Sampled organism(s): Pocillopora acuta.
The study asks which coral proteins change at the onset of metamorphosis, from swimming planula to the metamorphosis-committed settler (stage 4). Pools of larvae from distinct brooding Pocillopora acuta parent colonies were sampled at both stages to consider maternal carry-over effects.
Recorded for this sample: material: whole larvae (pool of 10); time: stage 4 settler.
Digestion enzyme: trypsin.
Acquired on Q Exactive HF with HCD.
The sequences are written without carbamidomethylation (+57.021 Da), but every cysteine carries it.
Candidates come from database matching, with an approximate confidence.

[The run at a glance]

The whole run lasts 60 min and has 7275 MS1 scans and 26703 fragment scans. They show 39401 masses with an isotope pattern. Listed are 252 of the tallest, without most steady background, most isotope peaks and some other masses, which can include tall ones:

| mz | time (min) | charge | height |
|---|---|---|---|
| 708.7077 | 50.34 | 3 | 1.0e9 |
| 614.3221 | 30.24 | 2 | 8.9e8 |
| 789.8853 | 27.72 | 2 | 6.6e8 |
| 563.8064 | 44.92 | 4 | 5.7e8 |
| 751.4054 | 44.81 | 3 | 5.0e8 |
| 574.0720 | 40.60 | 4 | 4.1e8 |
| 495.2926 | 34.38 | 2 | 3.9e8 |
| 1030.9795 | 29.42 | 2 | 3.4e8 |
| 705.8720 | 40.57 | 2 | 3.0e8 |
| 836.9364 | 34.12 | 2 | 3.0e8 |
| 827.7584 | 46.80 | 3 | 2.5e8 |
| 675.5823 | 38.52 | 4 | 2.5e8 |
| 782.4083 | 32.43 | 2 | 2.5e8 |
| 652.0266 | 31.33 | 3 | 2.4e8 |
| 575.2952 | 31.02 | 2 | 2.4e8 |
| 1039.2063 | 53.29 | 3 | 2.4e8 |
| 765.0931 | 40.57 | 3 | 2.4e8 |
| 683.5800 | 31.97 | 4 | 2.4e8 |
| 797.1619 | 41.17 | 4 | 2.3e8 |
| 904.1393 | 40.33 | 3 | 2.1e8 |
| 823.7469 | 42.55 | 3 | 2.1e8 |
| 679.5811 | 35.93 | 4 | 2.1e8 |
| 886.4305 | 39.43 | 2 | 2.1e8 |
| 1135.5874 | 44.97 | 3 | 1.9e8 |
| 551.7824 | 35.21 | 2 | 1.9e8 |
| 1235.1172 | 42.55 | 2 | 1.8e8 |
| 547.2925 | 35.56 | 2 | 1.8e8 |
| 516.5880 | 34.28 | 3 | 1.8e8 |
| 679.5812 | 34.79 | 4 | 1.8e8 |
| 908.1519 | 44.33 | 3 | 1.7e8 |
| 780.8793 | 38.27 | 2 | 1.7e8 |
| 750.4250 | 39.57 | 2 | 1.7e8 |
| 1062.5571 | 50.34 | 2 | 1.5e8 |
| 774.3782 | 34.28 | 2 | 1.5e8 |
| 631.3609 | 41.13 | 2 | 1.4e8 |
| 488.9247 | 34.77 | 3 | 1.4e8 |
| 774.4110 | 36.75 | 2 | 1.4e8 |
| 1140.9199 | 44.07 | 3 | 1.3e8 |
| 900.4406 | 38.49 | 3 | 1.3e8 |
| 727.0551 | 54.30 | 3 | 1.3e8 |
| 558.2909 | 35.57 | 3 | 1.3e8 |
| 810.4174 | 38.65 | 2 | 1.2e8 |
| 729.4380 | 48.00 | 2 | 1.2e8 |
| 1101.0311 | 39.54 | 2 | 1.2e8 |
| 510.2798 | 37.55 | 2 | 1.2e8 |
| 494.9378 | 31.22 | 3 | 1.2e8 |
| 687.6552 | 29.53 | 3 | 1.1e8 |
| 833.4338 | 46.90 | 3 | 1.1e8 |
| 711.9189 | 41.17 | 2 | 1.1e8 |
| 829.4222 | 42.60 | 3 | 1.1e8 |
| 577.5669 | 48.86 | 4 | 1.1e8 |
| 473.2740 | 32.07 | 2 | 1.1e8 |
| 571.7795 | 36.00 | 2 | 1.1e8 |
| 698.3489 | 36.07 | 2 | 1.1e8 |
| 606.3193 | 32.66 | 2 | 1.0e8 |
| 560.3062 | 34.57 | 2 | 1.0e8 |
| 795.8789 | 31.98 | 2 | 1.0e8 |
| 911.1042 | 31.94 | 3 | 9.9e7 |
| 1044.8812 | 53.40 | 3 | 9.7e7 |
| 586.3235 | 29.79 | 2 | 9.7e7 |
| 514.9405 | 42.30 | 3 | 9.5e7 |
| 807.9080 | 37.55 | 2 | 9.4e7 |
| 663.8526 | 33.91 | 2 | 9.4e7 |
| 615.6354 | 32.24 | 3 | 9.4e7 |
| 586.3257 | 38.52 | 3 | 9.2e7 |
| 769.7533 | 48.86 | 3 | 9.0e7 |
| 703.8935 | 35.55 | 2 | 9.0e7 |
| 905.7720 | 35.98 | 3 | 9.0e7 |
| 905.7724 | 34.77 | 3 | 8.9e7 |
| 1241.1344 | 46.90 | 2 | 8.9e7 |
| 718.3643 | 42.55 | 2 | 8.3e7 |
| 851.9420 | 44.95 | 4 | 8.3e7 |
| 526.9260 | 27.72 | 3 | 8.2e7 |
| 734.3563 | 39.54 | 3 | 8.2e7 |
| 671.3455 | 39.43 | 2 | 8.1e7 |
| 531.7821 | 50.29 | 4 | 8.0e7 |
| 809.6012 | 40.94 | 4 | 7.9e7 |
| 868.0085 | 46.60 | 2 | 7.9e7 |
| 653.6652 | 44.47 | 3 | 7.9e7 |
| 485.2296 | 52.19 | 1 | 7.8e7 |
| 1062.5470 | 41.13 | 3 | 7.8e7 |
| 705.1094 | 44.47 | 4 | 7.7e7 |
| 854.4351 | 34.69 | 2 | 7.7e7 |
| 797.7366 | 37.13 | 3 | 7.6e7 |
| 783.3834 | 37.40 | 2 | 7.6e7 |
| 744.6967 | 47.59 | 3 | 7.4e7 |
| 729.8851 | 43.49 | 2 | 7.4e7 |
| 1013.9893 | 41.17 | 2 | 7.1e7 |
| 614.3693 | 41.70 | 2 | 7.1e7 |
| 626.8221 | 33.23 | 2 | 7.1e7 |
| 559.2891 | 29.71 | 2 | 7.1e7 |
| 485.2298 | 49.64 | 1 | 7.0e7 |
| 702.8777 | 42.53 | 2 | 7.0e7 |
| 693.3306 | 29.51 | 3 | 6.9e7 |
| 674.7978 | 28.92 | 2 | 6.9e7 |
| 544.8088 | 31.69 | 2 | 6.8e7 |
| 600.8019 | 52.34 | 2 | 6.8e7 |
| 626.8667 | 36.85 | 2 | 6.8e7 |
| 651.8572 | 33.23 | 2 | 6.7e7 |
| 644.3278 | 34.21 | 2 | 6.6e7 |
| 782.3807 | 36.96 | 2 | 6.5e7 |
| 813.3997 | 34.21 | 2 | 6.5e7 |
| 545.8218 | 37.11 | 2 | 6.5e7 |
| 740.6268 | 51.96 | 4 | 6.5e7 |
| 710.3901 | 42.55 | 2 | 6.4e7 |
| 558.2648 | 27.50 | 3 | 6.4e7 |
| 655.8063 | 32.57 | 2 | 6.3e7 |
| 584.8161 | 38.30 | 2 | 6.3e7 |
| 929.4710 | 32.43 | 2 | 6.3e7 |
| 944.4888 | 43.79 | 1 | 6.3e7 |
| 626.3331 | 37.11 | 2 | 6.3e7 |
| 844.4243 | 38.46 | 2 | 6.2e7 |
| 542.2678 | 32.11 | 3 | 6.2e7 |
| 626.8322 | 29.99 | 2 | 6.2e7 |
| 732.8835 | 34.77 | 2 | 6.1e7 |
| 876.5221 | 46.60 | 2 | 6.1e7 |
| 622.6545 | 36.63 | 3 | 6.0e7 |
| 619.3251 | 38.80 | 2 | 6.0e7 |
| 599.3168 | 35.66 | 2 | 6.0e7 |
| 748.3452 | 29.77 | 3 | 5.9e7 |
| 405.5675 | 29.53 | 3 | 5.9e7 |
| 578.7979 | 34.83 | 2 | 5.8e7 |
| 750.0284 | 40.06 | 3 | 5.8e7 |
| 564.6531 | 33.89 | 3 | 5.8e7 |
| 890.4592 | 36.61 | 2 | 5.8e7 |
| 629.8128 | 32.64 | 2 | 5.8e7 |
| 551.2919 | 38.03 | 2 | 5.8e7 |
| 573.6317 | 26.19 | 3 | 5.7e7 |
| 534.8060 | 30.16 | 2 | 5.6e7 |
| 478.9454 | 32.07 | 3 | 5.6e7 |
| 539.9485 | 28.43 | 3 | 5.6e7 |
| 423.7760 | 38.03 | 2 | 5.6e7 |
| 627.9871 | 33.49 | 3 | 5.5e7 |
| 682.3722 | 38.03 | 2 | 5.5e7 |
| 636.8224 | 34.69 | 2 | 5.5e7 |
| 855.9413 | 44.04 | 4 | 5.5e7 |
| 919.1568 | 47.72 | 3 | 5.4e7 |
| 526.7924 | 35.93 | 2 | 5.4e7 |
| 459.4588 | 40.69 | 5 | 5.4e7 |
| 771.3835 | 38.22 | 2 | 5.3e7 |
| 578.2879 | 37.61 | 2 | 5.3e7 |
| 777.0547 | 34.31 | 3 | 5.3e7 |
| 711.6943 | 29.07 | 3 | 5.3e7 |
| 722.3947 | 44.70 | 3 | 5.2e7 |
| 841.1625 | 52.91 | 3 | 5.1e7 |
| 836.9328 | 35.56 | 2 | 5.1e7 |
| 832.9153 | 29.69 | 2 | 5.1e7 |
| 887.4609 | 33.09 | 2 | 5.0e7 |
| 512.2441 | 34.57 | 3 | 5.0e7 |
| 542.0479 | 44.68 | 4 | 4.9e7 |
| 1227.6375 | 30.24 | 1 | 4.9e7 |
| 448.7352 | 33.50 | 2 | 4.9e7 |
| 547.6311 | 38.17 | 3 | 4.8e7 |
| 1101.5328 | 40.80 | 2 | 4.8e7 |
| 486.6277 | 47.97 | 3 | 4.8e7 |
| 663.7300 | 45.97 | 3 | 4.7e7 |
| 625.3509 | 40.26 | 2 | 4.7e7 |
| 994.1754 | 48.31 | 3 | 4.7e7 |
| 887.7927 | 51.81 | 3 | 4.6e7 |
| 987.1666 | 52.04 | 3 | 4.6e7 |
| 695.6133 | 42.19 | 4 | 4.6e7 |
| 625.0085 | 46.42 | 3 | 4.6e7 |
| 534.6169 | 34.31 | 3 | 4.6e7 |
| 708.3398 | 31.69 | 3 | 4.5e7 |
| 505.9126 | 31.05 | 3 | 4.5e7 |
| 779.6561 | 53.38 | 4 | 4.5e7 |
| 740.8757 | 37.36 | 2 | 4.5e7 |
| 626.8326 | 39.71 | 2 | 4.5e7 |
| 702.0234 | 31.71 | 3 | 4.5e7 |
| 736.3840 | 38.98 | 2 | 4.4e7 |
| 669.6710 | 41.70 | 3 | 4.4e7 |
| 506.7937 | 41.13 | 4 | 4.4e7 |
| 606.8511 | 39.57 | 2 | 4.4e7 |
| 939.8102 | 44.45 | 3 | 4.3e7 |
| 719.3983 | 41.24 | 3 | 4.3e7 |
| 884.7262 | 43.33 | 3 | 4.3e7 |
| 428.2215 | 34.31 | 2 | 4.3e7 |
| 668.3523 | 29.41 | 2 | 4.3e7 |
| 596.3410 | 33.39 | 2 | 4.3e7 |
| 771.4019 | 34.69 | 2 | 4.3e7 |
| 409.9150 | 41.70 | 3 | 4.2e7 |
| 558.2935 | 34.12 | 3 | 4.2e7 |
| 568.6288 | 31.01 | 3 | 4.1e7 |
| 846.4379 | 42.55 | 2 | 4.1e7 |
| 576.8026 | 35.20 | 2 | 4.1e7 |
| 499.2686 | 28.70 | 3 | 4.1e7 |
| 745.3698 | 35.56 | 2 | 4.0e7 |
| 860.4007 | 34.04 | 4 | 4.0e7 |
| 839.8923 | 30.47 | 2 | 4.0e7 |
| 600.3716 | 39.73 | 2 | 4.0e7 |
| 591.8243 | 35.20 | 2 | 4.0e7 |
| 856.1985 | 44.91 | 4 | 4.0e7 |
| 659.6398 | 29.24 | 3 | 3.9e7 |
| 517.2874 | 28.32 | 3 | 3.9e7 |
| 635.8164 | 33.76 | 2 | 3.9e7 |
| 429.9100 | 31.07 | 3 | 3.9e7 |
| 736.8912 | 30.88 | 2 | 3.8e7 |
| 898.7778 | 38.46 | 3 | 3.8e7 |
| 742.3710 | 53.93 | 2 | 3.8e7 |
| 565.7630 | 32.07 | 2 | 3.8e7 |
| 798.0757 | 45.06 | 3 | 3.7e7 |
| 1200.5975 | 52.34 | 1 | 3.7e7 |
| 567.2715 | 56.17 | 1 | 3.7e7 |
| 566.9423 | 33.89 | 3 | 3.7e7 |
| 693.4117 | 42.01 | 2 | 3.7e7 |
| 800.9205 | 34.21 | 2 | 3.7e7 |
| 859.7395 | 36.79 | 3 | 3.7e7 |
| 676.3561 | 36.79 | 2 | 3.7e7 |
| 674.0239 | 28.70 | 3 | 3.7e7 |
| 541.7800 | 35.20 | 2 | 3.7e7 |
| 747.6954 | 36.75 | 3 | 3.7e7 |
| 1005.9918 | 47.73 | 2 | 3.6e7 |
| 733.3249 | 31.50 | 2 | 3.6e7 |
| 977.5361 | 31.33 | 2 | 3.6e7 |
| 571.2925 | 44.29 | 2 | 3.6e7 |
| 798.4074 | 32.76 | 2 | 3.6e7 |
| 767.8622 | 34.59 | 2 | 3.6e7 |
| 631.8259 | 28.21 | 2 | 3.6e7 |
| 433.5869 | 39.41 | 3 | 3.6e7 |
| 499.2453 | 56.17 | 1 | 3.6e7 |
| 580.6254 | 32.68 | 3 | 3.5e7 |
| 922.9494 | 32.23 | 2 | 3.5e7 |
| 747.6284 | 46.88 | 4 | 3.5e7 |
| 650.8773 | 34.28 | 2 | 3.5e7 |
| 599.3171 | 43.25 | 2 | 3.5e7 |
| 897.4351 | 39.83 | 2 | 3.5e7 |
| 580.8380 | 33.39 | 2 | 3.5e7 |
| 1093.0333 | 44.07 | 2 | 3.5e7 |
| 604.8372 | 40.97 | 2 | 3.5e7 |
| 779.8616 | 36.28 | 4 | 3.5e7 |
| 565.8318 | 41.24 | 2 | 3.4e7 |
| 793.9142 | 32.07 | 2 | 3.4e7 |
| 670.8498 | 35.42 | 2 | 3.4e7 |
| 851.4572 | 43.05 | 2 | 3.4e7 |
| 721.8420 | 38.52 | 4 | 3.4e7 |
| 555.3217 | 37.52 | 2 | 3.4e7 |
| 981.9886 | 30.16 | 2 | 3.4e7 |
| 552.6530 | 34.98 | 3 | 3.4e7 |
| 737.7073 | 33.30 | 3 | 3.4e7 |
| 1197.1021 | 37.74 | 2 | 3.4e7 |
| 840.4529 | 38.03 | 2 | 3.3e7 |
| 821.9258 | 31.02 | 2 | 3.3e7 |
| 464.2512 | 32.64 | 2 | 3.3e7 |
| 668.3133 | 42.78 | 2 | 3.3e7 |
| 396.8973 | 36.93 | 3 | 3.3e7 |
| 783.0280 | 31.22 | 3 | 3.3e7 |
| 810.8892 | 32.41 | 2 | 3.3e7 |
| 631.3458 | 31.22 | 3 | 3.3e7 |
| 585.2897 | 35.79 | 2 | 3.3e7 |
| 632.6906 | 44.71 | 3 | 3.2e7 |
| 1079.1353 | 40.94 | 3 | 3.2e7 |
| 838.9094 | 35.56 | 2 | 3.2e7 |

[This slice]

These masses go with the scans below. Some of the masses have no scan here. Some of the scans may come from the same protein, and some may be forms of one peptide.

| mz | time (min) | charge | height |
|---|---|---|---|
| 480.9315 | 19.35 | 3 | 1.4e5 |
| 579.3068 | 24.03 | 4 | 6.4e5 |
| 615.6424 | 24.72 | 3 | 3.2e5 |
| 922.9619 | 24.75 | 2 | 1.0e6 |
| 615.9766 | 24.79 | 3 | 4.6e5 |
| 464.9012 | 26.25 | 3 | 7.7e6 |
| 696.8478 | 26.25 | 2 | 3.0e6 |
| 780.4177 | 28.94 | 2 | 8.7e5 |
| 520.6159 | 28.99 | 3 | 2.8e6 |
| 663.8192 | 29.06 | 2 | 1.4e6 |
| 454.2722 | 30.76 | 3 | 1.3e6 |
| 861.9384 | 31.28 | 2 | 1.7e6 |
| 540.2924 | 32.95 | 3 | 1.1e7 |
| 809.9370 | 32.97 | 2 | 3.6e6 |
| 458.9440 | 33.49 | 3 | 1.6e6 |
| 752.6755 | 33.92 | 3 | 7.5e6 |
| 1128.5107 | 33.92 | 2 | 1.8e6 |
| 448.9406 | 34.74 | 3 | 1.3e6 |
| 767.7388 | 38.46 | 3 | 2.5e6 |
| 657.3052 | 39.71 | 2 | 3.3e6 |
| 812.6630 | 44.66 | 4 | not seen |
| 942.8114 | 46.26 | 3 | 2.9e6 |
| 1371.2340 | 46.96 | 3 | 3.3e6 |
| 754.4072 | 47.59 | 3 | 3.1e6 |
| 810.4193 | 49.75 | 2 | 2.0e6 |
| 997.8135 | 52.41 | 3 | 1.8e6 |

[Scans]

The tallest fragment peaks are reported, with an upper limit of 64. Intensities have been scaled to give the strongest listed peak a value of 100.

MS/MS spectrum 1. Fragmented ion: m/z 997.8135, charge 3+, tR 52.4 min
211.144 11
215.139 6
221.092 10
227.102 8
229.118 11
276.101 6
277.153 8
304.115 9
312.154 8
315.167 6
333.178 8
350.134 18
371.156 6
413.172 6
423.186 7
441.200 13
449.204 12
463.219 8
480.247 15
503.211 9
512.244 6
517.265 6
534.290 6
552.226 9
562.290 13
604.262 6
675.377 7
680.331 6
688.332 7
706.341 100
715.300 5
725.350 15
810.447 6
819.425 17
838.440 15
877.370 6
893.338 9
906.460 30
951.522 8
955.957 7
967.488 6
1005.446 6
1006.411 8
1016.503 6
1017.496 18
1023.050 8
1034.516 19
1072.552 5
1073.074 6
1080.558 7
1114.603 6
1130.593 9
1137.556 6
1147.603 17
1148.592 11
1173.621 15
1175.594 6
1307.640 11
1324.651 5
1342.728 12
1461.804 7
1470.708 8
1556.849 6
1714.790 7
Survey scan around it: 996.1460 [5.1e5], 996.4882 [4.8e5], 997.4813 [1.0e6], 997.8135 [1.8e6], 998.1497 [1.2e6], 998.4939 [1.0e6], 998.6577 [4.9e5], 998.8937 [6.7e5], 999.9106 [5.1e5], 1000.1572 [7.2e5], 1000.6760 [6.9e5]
Hits:
1. GYEVLYLIEPVDEYCIQSLPEFEGK isolated at M+1 (99%)
Annotated peaks: y3 = 333.178 | y4 = 480.247 | y6 = 706.341 | y7 = 819.425 | y8 = 906.460 | y9 = 1034.516 | y10 = 1147.603 | y11 = 1307.640 | y12 = 1470.708 | y14 = 1714.790 | y16^2 = 955.957 | b2 = 221.092 | b3 = 350.134 | b4 = 449.204 | b5 = 562.290 | b6 = 725.350 | b7 = 838.440 | b8 = 951.522 | b9 = 1080.558 | y3-18 = 315.167 | y4-17 = 463.219 | y6-18 = 688.332 | y9-18 = 1016.503 | y9-17 = 1017.496 | y10-17 = 1130.593 | a5 = 534.290 | a7 = 810.447 | internal LP = 211.144 | internal EP = 227.102 | internal EV = 229.118 | internal LY = 277.153 | internal PVD = 312.154 | internal EPVD = 441.200 | internal PVDEY = 604.262

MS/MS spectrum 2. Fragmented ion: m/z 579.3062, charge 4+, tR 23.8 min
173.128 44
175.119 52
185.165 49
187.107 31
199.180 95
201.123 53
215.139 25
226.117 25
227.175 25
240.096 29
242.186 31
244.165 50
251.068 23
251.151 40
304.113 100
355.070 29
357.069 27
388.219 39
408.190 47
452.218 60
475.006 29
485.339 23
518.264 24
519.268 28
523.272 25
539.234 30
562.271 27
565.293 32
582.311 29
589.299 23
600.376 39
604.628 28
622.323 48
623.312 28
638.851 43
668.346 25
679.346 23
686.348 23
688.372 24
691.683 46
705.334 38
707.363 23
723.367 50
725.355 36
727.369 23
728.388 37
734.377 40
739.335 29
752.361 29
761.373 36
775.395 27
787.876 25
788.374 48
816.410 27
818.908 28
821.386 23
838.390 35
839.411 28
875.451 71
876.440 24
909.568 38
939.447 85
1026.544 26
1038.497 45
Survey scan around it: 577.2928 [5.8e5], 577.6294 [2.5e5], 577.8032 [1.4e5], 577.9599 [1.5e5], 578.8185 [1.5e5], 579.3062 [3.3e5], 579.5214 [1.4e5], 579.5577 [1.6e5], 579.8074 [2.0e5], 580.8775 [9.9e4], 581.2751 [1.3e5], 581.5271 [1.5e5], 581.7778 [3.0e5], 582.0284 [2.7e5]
Hits:
1. IKADKENNILHVTDTGIGM[+15.9949]TK (99%)
Annotated peaks: y4 = 452.218 | y5 = 565.293 | y6 = 622.323 | y7 = 723.367 | y8 = 838.390 | y9 = 939.447 | y10 = 1038.497 | y19^3 = 691.683 | y20^3 = 734.377 | b2 = 242.186 | b9 = 1026.544 | b11^2 = 638.851 | b16^2 = 875.451 | y4-64 = 388.219 | y8-17 = 821.386

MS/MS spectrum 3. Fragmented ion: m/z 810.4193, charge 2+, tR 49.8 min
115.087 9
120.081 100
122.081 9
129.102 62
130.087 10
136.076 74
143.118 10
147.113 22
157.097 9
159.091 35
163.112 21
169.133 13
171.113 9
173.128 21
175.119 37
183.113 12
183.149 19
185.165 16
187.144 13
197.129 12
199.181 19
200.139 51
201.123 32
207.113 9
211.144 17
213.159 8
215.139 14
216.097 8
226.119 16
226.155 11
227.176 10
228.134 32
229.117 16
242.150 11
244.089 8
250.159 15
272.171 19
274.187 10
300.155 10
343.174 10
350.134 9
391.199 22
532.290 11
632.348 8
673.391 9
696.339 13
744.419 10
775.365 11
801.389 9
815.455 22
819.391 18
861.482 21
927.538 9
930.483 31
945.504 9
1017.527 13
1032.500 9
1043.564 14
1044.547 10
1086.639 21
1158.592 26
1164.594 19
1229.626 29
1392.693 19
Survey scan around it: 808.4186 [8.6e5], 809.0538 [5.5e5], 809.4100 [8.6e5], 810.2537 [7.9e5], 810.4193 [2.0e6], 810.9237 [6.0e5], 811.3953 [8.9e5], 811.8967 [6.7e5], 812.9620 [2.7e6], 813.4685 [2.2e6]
Hits:
1. NLYADIDAAWQALR (90%)
Annotated peaks: y1 = 175.119 | y6 = 744.419 | y7 = 815.455 | y8 = 930.483 | y9 = 1043.564 | y10 = 1158.592 | y11 = 1229.626 | y12 = 1392.693 | b2 = 228.134 | b3 = 391.199 | a2 = 200.139 | internal ADI = 300.155 | internal YAD = 350.134 | Y immonium = 136.076 | W immonium = 159.091

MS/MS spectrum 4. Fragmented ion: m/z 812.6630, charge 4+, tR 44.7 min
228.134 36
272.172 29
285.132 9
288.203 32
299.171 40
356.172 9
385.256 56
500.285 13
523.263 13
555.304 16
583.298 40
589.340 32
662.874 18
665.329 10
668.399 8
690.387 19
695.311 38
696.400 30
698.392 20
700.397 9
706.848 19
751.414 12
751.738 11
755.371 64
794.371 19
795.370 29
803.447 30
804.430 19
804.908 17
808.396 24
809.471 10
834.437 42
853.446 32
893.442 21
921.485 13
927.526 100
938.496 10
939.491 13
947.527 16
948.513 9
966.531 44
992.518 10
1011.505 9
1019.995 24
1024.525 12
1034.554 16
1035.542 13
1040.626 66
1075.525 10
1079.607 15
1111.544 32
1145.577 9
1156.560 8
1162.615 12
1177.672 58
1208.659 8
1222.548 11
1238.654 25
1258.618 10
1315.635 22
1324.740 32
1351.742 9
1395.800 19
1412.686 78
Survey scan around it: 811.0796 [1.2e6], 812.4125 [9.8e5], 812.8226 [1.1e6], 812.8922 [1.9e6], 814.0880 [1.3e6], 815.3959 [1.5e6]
Hits:
1. KGYEVLYLIEPVDEYCIQSLPEFEGKK isolated at M+1 (90%)
Annotated peaks: y7 = 834.437 | y8 = 947.527 | y9 = 1034.554 | y10 = 1162.615 | y17^2 = 1019.995 | b6 = 690.387 | b7 = 853.446 | b8 = 966.531 | b9 = 1079.607 | b10 = 1208.659 | y10-17 = 1145.577 | b8-18 = 948.513

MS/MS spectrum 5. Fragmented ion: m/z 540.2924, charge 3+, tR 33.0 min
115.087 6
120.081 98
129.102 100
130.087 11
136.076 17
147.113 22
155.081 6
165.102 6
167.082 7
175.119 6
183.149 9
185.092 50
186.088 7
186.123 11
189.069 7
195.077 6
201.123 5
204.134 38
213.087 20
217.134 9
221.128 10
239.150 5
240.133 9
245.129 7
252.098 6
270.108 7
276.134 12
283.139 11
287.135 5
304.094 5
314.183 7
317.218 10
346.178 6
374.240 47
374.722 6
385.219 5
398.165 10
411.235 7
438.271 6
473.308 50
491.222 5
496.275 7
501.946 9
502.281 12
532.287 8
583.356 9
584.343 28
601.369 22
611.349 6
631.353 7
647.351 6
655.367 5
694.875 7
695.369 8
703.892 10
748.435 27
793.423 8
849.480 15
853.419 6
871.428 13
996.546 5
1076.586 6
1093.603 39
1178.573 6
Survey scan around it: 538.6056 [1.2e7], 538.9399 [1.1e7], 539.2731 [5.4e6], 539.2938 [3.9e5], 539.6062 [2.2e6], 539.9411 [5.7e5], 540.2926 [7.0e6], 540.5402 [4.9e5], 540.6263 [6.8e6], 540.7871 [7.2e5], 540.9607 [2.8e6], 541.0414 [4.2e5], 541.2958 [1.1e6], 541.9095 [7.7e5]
Hits:
1. DPGQKPFTFQVGLGK (99%)
Annotated peaks: y1 = 147.113 | y2 = 204.134 | y3 = 317.218 | y4 = 374.240 | y5 = 473.308 | y6 = 601.369 | y7 = 748.435 | y7^2 = 374.722 | y8 = 849.480 | y9 = 996.546 | y10 = 1093.603 | y11^2 = 611.349 | y13^2 = 703.892 | y14^3 = 501.946 | b2 = 213.087 | b3 = 270.108 | b4 = 398.165 | b8 = 871.428 | y1-18 = 129.102 | y1-17 = 130.087 | y2-18 = 186.123 | y6-17 = 584.343 | y10-17 = 1076.586 | b2-18 = 195.077 | b3-18 = 252.098 | b8-18 = 853.419 | a2 = 185.092 | internal PG = 155.081 | internal GQ = 186.088 | internal PF-28 = 217.134 | internal PF = 245.129 | internal FQ = 276.134 | internal PGQ = 283.139 | internal GQK = 314.183 | internal PFT = 346.178 | internal PGQK = 411.235 | F immonium = 120.081 | y14^3 13C = 502.281

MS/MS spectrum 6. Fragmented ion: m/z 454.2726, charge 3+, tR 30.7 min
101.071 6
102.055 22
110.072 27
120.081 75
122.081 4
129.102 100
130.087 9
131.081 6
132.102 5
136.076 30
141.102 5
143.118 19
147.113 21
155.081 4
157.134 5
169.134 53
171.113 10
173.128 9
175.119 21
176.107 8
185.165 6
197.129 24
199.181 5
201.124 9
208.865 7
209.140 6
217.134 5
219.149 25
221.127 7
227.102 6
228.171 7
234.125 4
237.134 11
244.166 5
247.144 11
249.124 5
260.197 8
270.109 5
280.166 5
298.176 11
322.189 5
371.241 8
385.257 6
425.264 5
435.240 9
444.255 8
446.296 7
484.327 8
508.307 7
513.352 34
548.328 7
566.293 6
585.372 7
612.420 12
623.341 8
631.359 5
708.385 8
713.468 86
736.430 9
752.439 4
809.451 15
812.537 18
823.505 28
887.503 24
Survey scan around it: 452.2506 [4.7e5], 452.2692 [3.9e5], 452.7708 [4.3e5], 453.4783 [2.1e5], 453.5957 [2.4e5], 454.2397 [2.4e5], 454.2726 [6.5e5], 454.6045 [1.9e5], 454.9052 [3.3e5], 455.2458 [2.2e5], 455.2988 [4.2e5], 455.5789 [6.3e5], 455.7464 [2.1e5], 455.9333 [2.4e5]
Hits:
1. VFVKPEIIIM[+15.9949]R (99%)
Annotated peaks: y1 = 175.119 | y3 = 435.240 | y4 = 548.328 | y7 = 887.503 | y7^2 = 444.255 | y8^2 = 508.307 | b2 = 247.144 | y3-64 = 371.241 | y4-64 = 484.327 | y7-64 = 823.505 | a2 = 219.149 | E immonium = 102.055 | F immonium = 120.081

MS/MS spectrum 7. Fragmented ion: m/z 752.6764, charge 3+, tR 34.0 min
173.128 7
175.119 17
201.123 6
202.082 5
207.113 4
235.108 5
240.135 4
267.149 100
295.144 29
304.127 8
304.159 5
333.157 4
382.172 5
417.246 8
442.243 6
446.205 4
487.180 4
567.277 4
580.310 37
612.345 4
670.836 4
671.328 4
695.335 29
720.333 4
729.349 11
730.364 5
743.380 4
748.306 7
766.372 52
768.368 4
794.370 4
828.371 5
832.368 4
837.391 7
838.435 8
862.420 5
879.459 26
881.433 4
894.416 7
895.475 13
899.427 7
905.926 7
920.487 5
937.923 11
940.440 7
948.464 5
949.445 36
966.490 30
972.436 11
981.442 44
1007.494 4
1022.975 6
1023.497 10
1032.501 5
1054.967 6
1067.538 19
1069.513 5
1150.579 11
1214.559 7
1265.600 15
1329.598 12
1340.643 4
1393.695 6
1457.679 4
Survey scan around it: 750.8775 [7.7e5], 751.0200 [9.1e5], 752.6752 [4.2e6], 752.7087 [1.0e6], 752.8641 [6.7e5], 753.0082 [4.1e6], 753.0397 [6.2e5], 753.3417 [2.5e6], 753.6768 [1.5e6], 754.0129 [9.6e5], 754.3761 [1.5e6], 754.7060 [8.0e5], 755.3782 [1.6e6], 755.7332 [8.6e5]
Hits:
1. FFSSNSEKDM[+15.9949]TSLADYLER (99%)
Annotated peaks: y1 = 175.119 | y2 = 304.159 | y3 = 417.246 | y4 = 580.310 | y5 = 695.335 | y6 = 766.372 | y7 = 879.459 | y8 = 966.490 | y9 = 1067.538 | y10 = 1214.559 | y11 = 1329.598 | y12 = 1457.679 | y12^2 = 729.349 | y14^2 = 837.391 | y15^2 = 894.416 | y16^2 = 937.923 | y17^2 = 981.442 | y18^2 = 1054.967 | b2 = 295.144 | b3 = 382.172 | y7-17 = 862.420 | y10-64 = 1150.579 | y11-64 = 1265.600 | y12-64 = 1393.695 | y14-18^2 = 828.371 | y16-64^2 = 905.926 | y17-64^2 = 949.445 | y17-18^2 = 972.436 | y18-64^2 = 1022.975 | a2 = 267.149 | internal SL-28 = 173.128 | internal SL = 201.123 | internal SN = 202.082 | internal FS-28 = 207.113 | internal FS = 235.108

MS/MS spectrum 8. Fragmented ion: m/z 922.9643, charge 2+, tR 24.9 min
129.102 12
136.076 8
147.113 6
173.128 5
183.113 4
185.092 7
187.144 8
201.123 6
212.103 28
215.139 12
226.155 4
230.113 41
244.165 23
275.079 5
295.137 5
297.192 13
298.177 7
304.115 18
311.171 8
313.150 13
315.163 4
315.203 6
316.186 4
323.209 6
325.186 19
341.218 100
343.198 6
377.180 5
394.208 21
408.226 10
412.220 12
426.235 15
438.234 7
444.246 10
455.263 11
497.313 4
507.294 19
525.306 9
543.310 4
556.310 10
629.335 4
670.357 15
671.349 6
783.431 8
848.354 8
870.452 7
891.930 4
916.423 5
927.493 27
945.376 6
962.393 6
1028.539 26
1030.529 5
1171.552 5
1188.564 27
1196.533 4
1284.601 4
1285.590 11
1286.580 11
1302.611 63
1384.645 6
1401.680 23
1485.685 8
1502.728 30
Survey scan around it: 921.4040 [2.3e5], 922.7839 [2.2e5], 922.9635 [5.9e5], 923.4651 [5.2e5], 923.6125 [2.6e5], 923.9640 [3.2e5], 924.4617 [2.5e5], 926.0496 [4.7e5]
Hits:
1. GATITVNCTGSLNTNPPK (99%)
Annotated peaks: y1 = 147.113 | y2 = 244.165 | y3 = 341.218 | y4 = 455.263 | y5 = 556.310 | y6 = 670.357 | y7 = 783.431 | y9 = 927.493 | y10 = 1028.539 | y11 = 1188.564 | y12 = 1302.611 | y13 = 1401.680 | y14 = 1502.728 | b3 = 230.113 | b4 = 343.198 | b5 = 444.246 | b6 = 543.310 | y1-18 = 129.102 | y2-18 = 226.155 | y3-18 = 323.209 | y4-17 = 438.234 | y11-17 = 1171.552 | y12-18 = 1284.601 | y12-17 = 1285.590 | y13-17 = 1384.645 | y14-17 = 1485.685 | b3-18 = 212.103 | b4-18 = 325.186 | b5-18 = 426.235 | b6-18 = 525.306 | a4 = 315.203 | internal TV-28 = 173.128 | internal TV-18 = 183.113 | internal TI-28 = 187.144 | internal TV = 201.123 | internal TI = 215.139 | internal NC = 275.079 | internal TIT-18 = 298.177 | internal TNP = 313.150 | internal TIT = 316.186

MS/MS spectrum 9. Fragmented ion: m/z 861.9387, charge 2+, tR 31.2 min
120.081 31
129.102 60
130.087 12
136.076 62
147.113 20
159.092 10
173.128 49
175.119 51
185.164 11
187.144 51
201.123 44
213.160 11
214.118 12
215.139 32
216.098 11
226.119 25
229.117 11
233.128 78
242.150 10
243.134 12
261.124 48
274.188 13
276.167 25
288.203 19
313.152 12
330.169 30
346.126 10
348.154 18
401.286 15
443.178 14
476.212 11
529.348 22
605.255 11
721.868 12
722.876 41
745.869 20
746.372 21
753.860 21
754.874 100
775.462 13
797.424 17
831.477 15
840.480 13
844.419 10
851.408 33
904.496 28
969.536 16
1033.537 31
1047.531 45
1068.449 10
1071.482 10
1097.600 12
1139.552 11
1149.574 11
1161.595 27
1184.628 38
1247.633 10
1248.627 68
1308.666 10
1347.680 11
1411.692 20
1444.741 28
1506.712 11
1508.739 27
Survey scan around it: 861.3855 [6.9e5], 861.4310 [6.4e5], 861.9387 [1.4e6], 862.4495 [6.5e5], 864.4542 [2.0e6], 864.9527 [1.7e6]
Hits:
1. TLPYSQEEM[+15.9949]VQIIR (99%)
Annotated peaks: y1 = 175.119 | y2 = 288.203 | y3 = 401.286 | y4 = 529.348 | y7 = 904.496 | y8 = 1033.537 | y9 = 1161.595 | y10 = 1248.627 | y11 = 1411.692 | y12 = 1508.739 | y12^2 = 754.874 | b2 = 215.139 | y8-64 = 969.536 | y9-64 = 1097.600 | y10-64 = 1184.628 | y12-64 = 1444.741 | y12-64^2 = 722.876 | y12-18^2 = 745.869 | y12-17^2 = 746.372 | a2 = 187.144 | internal PYS = 348.154 | internal PYSQ = 476.212 | internal PYSQE = 605.255 | Y immonium = 136.076

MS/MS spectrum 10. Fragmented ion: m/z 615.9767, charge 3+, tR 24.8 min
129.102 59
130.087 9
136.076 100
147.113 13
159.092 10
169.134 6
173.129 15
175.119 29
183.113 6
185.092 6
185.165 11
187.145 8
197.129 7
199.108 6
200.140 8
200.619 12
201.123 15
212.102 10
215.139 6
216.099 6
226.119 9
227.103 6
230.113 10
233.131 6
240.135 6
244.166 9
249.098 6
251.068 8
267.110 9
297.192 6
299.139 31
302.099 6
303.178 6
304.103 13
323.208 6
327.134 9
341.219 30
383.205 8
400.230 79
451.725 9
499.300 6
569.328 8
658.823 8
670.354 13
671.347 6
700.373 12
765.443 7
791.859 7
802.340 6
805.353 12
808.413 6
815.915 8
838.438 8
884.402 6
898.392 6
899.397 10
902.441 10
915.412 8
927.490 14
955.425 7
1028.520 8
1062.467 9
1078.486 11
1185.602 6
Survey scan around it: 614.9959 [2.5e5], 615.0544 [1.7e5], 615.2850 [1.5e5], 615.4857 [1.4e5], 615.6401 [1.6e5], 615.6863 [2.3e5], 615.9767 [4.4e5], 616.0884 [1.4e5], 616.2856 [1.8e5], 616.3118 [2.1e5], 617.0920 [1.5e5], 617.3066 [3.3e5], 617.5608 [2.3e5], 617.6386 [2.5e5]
Hits:
1. GATITVNCTGSLNTNPPK isolated at M+1 (85%)
2. something else (15%)
Annotated peaks: y1 = 147.113 | y2 = 244.166 | y3 = 341.219 | y6 = 670.354 | y9 = 927.490 | y15^2 = 808.413 | b3 = 230.113 | y1-18 = 129.102 | y1-17 = 130.087 | y3-18 = 323.208 | b3-18 = 212.102

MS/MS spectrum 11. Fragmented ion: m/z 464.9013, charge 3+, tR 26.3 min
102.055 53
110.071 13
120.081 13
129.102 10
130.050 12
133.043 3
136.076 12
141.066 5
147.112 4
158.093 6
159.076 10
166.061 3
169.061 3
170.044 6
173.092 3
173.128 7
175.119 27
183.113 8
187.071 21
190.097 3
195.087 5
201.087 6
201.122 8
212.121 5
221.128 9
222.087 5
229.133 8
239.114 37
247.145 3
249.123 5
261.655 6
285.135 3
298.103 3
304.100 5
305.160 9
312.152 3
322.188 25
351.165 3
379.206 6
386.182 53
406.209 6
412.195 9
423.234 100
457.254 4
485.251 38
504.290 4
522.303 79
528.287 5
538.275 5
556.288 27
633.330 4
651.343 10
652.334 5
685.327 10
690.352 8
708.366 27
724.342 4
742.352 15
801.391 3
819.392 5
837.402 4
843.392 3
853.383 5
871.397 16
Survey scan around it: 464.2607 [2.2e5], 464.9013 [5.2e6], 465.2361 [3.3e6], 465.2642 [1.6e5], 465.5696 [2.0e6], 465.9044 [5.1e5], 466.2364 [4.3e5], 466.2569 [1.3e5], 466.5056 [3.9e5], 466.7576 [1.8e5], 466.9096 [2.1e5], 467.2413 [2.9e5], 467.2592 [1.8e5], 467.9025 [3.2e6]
Hits:
1. THFVAEGEVTFR (99%)
Annotated peaks: y1 = 175.119 | y2 = 322.188 | y3 = 423.234 | y3^2 = 212.121 | y4 = 522.303 | y4^2 = 261.655 | y5 = 651.343 | y6 = 708.366 | y7 = 837.402 | b2 = 239.114 | b3 = 386.182 | b4 = 485.251 | b5 = 556.288 | b6 = 685.327 | b7 = 742.352 | b8 = 871.397 | y1-17 = 158.093 | y2-17 = 305.160 | y3-17 = 406.209 | y4-18 = 504.290 | y5-18 = 633.330 | y6-18 = 690.352 | y7-18 = 819.392 | b5-18 = 538.275 | b7-18 = 724.342 | b8-18 = 853.383 | a4 = 457.254 | internal EG-28 = 159.076 | internal EG-18 = 169.061 | internal AE-28 = 173.092 | internal VT-28 = 173.128 | internal VT-18 = 183.113 | internal EG = 187.071 | internal AE = 201.087 | internal VT = 201.122 | internal TF-28 = 221.128 | internal FV = 247.145 | internal TF = 249.123 | internal HF = 285.135 | E immonium = 102.055 | H immonium = 110.071 | F immonium = 120.081

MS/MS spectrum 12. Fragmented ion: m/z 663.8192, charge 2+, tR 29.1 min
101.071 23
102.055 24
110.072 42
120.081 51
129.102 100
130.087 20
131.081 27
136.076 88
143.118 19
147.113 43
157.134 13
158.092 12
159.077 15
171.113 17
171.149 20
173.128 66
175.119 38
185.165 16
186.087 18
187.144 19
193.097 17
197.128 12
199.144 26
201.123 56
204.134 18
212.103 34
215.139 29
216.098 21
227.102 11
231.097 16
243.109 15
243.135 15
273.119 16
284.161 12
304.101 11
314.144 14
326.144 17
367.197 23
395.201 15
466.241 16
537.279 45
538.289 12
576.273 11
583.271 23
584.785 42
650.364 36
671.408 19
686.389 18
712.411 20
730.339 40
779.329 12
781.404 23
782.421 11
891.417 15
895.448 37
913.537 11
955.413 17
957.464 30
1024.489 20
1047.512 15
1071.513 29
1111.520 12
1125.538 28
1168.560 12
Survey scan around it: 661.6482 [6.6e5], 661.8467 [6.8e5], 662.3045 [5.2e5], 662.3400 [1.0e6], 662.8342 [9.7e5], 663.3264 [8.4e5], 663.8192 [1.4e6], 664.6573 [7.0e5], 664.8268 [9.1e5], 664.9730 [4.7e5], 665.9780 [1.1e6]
Hits:
1. SAPNNLFSEYGK (99%)
Annotated peaks: y1 = 147.113 | y2 = 204.134 | y3 = 367.197 | y5 = 583.271 | y6 = 730.339 | y8 = 957.464 | y9 = 1071.513 | y10 = 1168.560 | y10^2 = 584.785 | b2 = 159.077 | y1-18 = 129.102 | y1-17 = 130.087 | y10-17^2 = 576.273 | a2 = 131.081 | internal PNN = 326.144 | E immonium = 102.055 | F immonium = 120.081 | Y immonium = 136.076

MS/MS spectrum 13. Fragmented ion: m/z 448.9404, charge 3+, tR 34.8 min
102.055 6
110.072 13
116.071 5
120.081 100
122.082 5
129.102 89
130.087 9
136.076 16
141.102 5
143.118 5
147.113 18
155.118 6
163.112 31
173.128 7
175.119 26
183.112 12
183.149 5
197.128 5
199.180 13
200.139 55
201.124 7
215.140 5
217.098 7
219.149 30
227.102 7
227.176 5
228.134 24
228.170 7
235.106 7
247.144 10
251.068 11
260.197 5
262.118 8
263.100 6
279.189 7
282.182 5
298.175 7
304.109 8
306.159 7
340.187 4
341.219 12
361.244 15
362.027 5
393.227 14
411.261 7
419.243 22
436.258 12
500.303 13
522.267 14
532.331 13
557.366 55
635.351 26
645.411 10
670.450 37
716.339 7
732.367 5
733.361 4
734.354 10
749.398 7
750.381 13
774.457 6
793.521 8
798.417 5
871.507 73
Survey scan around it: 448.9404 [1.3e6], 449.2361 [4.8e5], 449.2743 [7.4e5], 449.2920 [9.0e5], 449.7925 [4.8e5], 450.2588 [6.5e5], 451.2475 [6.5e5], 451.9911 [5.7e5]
Relative to scan 6, the neutral mass is about 16.00 Da lighter. The peaks in common include scan 6's b2 and y1. Moved by the same mass, divided by the ion's charge: scan 6's y3 to 419.243, y4 to 532.331, y7 to 871.507, y7^2 to 436.258, y8^2 to 500.303.
Hits:
1. VFVKPEIIIMR (99%)
Annotated peaks: y1 = 175.119 | y2 = 306.159 | y3 = 419.243 | y4 = 532.331 | y5 = 645.411 | y6 = 774.457 | y7 = 871.507 | y7^2 = 436.258 | y8^2 = 500.303 | b2 = 247.144 | a2 = 219.149 | internal PEI = 340.187 | E immonium = 102.055 | F immonium = 120.081
Another precursor seems to contribute: NLLPVTLK/2 at m/z 449.29, with y1 = 147.113 | b2 = 228.134 | y2 = 260.197 | b3 = 341.219 | y3 = 361.244 | y5 = 557.366 | y6 = 670.450

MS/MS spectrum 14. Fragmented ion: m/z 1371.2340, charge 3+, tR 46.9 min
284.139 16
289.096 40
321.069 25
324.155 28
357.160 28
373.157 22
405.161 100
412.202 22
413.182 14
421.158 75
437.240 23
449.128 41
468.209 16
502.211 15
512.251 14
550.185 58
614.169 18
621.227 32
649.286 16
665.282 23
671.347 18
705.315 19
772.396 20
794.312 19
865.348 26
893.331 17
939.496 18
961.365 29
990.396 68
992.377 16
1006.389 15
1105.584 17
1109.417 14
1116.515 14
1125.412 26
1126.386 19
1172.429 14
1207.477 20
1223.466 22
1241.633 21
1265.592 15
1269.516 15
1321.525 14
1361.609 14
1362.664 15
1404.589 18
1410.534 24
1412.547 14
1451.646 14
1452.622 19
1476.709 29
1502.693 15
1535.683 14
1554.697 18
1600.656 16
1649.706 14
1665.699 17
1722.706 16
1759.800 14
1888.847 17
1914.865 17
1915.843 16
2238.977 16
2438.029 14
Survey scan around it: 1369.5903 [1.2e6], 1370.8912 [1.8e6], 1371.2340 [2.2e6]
Hits: unidentified

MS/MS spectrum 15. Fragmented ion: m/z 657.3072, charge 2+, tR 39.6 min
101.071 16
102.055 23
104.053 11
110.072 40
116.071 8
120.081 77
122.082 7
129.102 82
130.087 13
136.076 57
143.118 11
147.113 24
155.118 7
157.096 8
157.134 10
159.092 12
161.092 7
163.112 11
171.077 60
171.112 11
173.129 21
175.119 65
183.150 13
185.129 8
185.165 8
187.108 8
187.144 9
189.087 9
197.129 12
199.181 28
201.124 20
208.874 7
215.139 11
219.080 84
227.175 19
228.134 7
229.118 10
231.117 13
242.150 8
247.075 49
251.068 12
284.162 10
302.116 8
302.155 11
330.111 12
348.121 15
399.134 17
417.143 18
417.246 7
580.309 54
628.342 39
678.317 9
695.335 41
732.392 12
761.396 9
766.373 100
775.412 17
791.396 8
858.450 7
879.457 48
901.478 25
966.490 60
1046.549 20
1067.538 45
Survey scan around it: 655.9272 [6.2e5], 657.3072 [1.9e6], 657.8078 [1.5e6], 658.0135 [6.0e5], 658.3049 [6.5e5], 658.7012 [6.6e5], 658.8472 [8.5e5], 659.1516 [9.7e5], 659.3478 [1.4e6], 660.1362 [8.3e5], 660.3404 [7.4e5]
Against scan 7, the neutral mass is about 942.41 Da lighter. The peaks in common include scan 7's y1, y3, y4, y5, y6, y7, y8 and y9.
Hits:
1. DMTSLADYLER (99%)
Annotated peaks: y1 = 175.119 | y3 = 417.246 | y4 = 580.309 | y5 = 695.335 | y6 = 766.373 | y7 = 879.457 | y8 = 966.490 | y9 = 1067.538 | b2 = 247.075 | b3 = 348.121 | b3-18 = 330.111 | b4-18 = 417.143 | a2 = 219.080 | internal LA-28 = 157.134 | internal TS-28 = 161.092 | internal TS-18 = 171.077 | internal SL-28 = 173.129 | internal LA = 185.129 | internal TS = 189.087 | internal SL = 201.124 | E immonium = 102.055 | M immonium = 104.053 | Y immonium = 136.076

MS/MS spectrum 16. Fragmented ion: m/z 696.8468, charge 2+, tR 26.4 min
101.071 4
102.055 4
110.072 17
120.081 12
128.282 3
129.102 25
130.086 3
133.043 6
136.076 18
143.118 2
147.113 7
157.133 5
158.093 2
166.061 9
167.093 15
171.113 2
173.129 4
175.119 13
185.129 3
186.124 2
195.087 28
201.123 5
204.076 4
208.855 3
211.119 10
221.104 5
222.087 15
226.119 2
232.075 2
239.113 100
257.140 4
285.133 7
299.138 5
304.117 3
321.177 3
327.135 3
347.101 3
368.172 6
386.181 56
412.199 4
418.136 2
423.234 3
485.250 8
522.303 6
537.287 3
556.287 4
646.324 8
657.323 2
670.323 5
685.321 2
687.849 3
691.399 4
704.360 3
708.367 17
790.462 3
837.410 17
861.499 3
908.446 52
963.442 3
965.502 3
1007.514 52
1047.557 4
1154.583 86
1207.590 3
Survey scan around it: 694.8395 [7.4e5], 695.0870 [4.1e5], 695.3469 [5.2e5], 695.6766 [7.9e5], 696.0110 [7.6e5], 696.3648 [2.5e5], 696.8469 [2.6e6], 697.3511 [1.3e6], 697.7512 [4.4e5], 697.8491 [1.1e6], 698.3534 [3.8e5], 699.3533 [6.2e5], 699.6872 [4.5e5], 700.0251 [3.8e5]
Same neutral mass as scan 11, at another charge and at about the same time. Shared peaks include that scan's b3, b4, b5, y1, y3, y4, y6 and y7.
Hits:
1. THFVAEGEVTFR (99%)
Annotated peaks: y1 = 175.119 | y3 = 423.234 | y4 = 522.303 | y6 = 708.367 | y7 = 837.410 | y8 = 908.446 | y9 = 1007.514 | y10 = 1154.583 | y11^2 = 646.324 | b2 = 239.113 | b3 = 386.181 | b4 = 485.250 | b5 = 556.287 | y1-17 = 158.093 | b2-18 = 221.104 | b3-18 = 368.172 | a2 = 211.119 | precursor-18^2 = 687.849 | internal VA-28 = 143.118 | internal VA = 171.113 | internal VT-28 = 173.129 | internal VT = 201.123 | internal HF-28 = 257.140 | internal HF = 285.133 | E immonium = 102.055 | H immonium = 110.072 | F immonium = 120.081

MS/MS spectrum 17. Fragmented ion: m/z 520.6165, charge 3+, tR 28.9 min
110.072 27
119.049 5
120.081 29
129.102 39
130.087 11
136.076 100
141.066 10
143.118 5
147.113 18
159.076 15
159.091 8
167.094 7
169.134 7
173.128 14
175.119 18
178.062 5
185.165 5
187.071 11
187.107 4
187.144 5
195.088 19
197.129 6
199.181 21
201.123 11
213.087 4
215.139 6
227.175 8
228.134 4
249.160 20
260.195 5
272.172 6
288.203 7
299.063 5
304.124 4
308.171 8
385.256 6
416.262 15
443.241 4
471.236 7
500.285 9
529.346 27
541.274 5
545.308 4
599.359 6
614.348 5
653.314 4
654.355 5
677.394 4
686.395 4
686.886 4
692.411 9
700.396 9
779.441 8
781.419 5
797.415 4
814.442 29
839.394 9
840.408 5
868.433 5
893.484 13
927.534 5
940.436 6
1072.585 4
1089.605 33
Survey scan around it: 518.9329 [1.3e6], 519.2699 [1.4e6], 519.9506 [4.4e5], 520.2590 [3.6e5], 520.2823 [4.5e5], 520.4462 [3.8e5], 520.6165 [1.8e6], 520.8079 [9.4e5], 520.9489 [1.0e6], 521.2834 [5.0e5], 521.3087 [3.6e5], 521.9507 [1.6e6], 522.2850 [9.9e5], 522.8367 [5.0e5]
Hits:
1. YLGHPVNSYLQIR (99%)
Annotated peaks: y1 = 175.119 | y2 = 288.203 | y3 = 416.262 | y4 = 529.346 | y5 = 692.411 | y6 = 779.441 | y7 = 893.484 | y9 = 1089.605 | y9^2 = 545.308 | b4 = 471.236 | b8 = 868.433 | y9-17 = 1072.585 | a2 = 249.160 | a4 = 443.241 | internal GH-28 = 167.094 | internal PV-28 = 169.134 | internal GH = 195.088 | internal PV = 197.129 | internal LGH = 308.171 | H immonium = 110.072 | Y immonium = 136.076

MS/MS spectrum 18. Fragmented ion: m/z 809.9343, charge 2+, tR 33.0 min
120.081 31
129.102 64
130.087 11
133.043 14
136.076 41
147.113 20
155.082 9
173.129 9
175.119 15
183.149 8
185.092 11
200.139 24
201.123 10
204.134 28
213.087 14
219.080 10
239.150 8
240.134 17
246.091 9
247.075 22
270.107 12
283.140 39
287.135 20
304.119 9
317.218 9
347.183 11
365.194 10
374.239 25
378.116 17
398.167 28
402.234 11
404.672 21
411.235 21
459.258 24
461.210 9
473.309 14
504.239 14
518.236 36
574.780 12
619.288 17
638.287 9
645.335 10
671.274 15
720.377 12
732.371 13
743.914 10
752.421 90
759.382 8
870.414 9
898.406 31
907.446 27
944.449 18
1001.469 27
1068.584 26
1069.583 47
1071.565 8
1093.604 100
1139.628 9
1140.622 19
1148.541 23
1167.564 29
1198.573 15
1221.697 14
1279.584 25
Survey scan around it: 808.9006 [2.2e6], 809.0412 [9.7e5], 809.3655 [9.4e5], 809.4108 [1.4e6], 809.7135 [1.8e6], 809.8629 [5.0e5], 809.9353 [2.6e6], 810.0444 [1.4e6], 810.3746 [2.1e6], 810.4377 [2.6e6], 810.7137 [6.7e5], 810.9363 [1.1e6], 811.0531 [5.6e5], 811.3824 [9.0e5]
The same neutral mass as scan 5, at another charge and at about the same time. Recurring here: that scan's b3, b4, y1, y2, y3, y4, y5 and y10.
Hits:
1. DPGQKPFTFQVGLGK (99%)
Annotated peaks: y1 = 147.113 | y2 = 204.134 | y3 = 317.218 | y4 = 374.239 | y5 = 473.309 | y10 = 1093.604 | y11 = 1221.697 | y14^2 = 752.421 | b2 = 213.087 | b3 = 270.107 | b4 = 398.167 | y1-18 = 129.102 | y1-17 = 130.087 | b9-17 = 1001.469 | a2 = 185.092 | internal PGQ = 283.140 | internal PGQK = 411.235 | internal PFTFQV = 720.377 | F immonium = 120.081

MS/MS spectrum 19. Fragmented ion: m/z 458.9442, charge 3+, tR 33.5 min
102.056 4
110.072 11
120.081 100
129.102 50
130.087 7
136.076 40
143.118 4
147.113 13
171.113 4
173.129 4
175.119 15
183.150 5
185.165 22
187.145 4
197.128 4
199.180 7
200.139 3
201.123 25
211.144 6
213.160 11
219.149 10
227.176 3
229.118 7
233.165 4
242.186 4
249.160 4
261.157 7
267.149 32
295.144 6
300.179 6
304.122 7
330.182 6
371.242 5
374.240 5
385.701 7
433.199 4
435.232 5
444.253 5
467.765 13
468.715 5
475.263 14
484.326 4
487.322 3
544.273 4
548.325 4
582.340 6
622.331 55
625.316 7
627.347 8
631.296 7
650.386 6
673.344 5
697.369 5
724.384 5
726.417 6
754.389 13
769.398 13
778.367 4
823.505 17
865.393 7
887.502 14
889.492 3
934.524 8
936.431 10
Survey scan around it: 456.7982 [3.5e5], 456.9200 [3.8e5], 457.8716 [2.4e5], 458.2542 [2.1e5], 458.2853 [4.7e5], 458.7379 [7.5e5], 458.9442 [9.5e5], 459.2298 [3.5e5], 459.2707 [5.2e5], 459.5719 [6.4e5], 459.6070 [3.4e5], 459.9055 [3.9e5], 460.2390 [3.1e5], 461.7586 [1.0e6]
Hits:
1. VFLKPEIIIM[+15.9949]R (90%)
Annotated peaks: y1 = 175.119 | y3 = 435.232 | y4 = 548.325 | y7 = 887.502 | y7^2 = 444.253 | y3-64 = 371.242 | y4-64 = 484.326 | y7-64 = 823.505 | a2 = 219.149 | E immonium = 102.056 | F immonium = 120.081
Another precursor seems to contribute: DIIVASFSHMTR/3 at m/z 459.57, with b2 = 229.118 | y5 = 631.296 | y6 = 778.367 | y7 = 865.393 | y8 = 936.431

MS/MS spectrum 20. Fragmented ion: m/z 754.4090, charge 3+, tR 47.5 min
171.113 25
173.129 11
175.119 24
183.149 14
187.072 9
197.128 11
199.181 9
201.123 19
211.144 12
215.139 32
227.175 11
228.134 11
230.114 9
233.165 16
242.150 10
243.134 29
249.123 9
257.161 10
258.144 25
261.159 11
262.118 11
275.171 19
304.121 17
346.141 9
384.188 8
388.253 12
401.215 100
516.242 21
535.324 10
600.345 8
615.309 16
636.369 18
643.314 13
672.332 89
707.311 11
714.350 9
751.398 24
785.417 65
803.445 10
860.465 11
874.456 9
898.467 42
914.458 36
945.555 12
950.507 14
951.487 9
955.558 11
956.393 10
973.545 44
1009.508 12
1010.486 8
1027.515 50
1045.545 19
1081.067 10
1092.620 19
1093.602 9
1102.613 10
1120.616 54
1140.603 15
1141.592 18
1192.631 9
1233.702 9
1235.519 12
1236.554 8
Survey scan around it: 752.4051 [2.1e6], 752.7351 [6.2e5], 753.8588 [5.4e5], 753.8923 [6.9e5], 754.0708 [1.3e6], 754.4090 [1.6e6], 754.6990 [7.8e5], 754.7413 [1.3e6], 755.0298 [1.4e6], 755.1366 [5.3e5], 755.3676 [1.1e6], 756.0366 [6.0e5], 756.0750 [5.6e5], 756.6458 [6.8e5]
Hits:
1. VATATRPYLFIEFDTFIQK isolated at M+1 (99%)
Annotated peaks: y2 = 275.171 | y3 = 388.253 | y4 = 535.324 | y5 = 636.369 | y6 = 751.398 | y7 = 898.467 | y8 = 1027.515 | y9 = 1140.603 | y17^2 = 1045.545 | y18^2 = 1081.067 | b2 = 171.113 | b6 = 600.345 | b8 = 860.465 | b9 = 973.545 | b10 = 1120.616 | b11 = 1233.702 | y2-18 = 257.161 | y2-17 = 258.144 | y8-18 = 1009.508 | y8-17 = 1010.486 | y15-18^2 = 950.507 | b10-18 = 1102.613 | a9 = 945.555 | a10 = 1092.620

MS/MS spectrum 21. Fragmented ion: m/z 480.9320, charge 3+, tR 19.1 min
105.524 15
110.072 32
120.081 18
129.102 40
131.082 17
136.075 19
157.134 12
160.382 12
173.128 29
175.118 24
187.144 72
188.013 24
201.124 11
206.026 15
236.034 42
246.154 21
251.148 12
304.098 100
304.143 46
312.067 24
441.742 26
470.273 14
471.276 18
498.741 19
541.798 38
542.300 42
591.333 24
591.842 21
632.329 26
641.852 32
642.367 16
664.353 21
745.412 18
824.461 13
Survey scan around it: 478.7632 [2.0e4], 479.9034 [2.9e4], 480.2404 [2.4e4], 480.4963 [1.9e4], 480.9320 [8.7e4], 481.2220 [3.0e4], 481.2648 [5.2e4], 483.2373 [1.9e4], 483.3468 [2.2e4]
Hits:
1. GTTVSLHLKEEAR (99%)
Annotated peaks: y1 = 175.118 | y2 = 246.154 | y5 = 632.329 | y6 = 745.412 | y7^2 = 441.742 | y9^2 = 541.798 | y10^2 = 591.333 | y11^2 = 641.852 | a2 = 131.082 | H immonium = 110.072 | y9^2 13C = 542.300

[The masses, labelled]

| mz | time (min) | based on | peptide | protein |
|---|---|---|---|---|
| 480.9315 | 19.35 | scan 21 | GTTVSLHLKEEAR | a variant or close relative of Histidine kinase/HSP90-like ATPase domain-containing protein (A0A3M6TBK7) |
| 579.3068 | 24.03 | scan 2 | IKADKENNILHVTDTGIGM[+15.9949]TK | Histidine kinase/HSP90-like ATPase domain-containing protein (A0A3M6TBK7) |
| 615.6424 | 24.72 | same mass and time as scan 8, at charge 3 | GATITVNCTGSLNTNPPK | peptidylprolyl isomerase (A0A3M6T7C9) |
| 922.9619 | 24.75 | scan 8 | GATITVNCTGSLNTNPPK | peptidylprolyl isomerase (A0A3M6T7C9) |
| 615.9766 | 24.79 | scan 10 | GATITVNCTGSLNTNPPK isolated at M+1 | peptidylprolyl isomerase (A0A3M6T7C9) |
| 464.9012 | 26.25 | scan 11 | THFVAEGEVTFR | Histidine kinase/HSP90-like ATPase domain-containing protein (A0A3M6TBK7) |
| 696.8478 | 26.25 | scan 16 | THFVAEGEVTFR | Histidine kinase/HSP90-like ATPase domain-containing protein (A0A3M6TBK7) |
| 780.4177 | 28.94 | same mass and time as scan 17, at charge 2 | YLGHPVNSYLQIR | procollagen-proline 4-dioxygenase (A0A3M6UNQ4) |
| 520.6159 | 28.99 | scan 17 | YLGHPVNSYLQIR | procollagen-proline 4-dioxygenase (A0A3M6UNQ4) |
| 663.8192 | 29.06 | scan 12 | SAPNNLFSEYGK | Histidine kinase/HSP90-like ATPase domain-containing protein (A0A3M6TBK7) |
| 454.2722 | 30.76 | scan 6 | VFVKPEIIIM[+15.9949]R | a variant or close relative of procollagen-proline 4-dioxygenase (A0A3M6UNQ4) |
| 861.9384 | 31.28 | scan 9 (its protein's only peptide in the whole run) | TLPYSQEEM[+15.9949]VQIIR | RuvB-like helicase (A0AAU9WJ18) (rests on one peptide) |
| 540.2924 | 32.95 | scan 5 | DPGQKPFTFQVGLGK | peptidylprolyl isomerase (A0A3M6T7C9) |
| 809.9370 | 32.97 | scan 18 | DPGQKPFTFQVGLGK | peptidylprolyl isomerase (A0A3M6T7C9) |
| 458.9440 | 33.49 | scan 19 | VFLKPEIIIM[+15.9949]R | procollagen-proline 4-dioxygenase (A0A3M6UNQ4) |
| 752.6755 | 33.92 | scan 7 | FFSSNSEKDM[+15.9949]TSLADYLER | Histidine kinase/HSP90-like ATPase domain-containing protein (A0A3M6TBK7) |
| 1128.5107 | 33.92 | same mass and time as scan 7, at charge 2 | FFSSNSEKDM[+15.9949]TSLADYLER | Histidine kinase/HSP90-like ATPase domain-containing protein (A0A3M6TBK7) |
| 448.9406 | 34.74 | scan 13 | VFVKPEIIIMR | a variant or close relative of procollagen-proline 4-dioxygenase (A0A3M6UNQ4) |
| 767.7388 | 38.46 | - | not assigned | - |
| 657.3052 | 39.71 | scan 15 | DMTSLADYLER | Histidine kinase/HSP90-like ATPase domain-containing protein (A0A3M6TBK7) |
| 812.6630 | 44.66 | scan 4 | KGYEVLYLIEPVDEYCIQSLPEFEGKK isolated at M+1 | Histidine kinase/HSP90-like ATPase domain-containing protein (A0A3M6TBK7) |
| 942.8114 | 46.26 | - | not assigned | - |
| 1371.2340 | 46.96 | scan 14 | not assigned | - |
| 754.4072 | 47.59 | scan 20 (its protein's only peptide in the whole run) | VATATRPYLFIEFDTFIQK isolated at M+1 | Longin domain-containing protein (A0A3M6UUZ3) (rests on one peptide) |
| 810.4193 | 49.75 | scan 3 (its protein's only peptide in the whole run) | NLYADIDAAWQALR | palmitoyl-protein hydrolase (A0A3M6TMV2) (rests on one peptide) |
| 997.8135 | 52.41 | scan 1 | GYEVLYLIEPVDEYCIQSLPEFEGK isolated at M+1 | Histidine kinase/HSP90-like ATPase domain-containing protein (A0A3M6TBK7) |

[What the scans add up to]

- Scans 1, 2, 4, 7, 11, 12, 15, 16 and 21: 8 peptides of Histidine kinase/HSP90-like ATPase domain-containing protein (pdam_00012456, A0A3M6TBK7, Pocillopora damicornis) or of its close relatives.
- Scans 5, 8, 10 and 18: 2 peptides of peptidylprolyl isomerase (pdam_00008934, A0A3M6T7C9, Pocillopora damicornis). These scans cover residues 162-179 and 189-203 of its 425 residues.
- Scans 6, 13, 17 and 19: 3 peptides of procollagen-proline 4-dioxygenase (pdam_00017791, A0A3M6UNQ4, Pocillopora damicornis) or of its close relatives.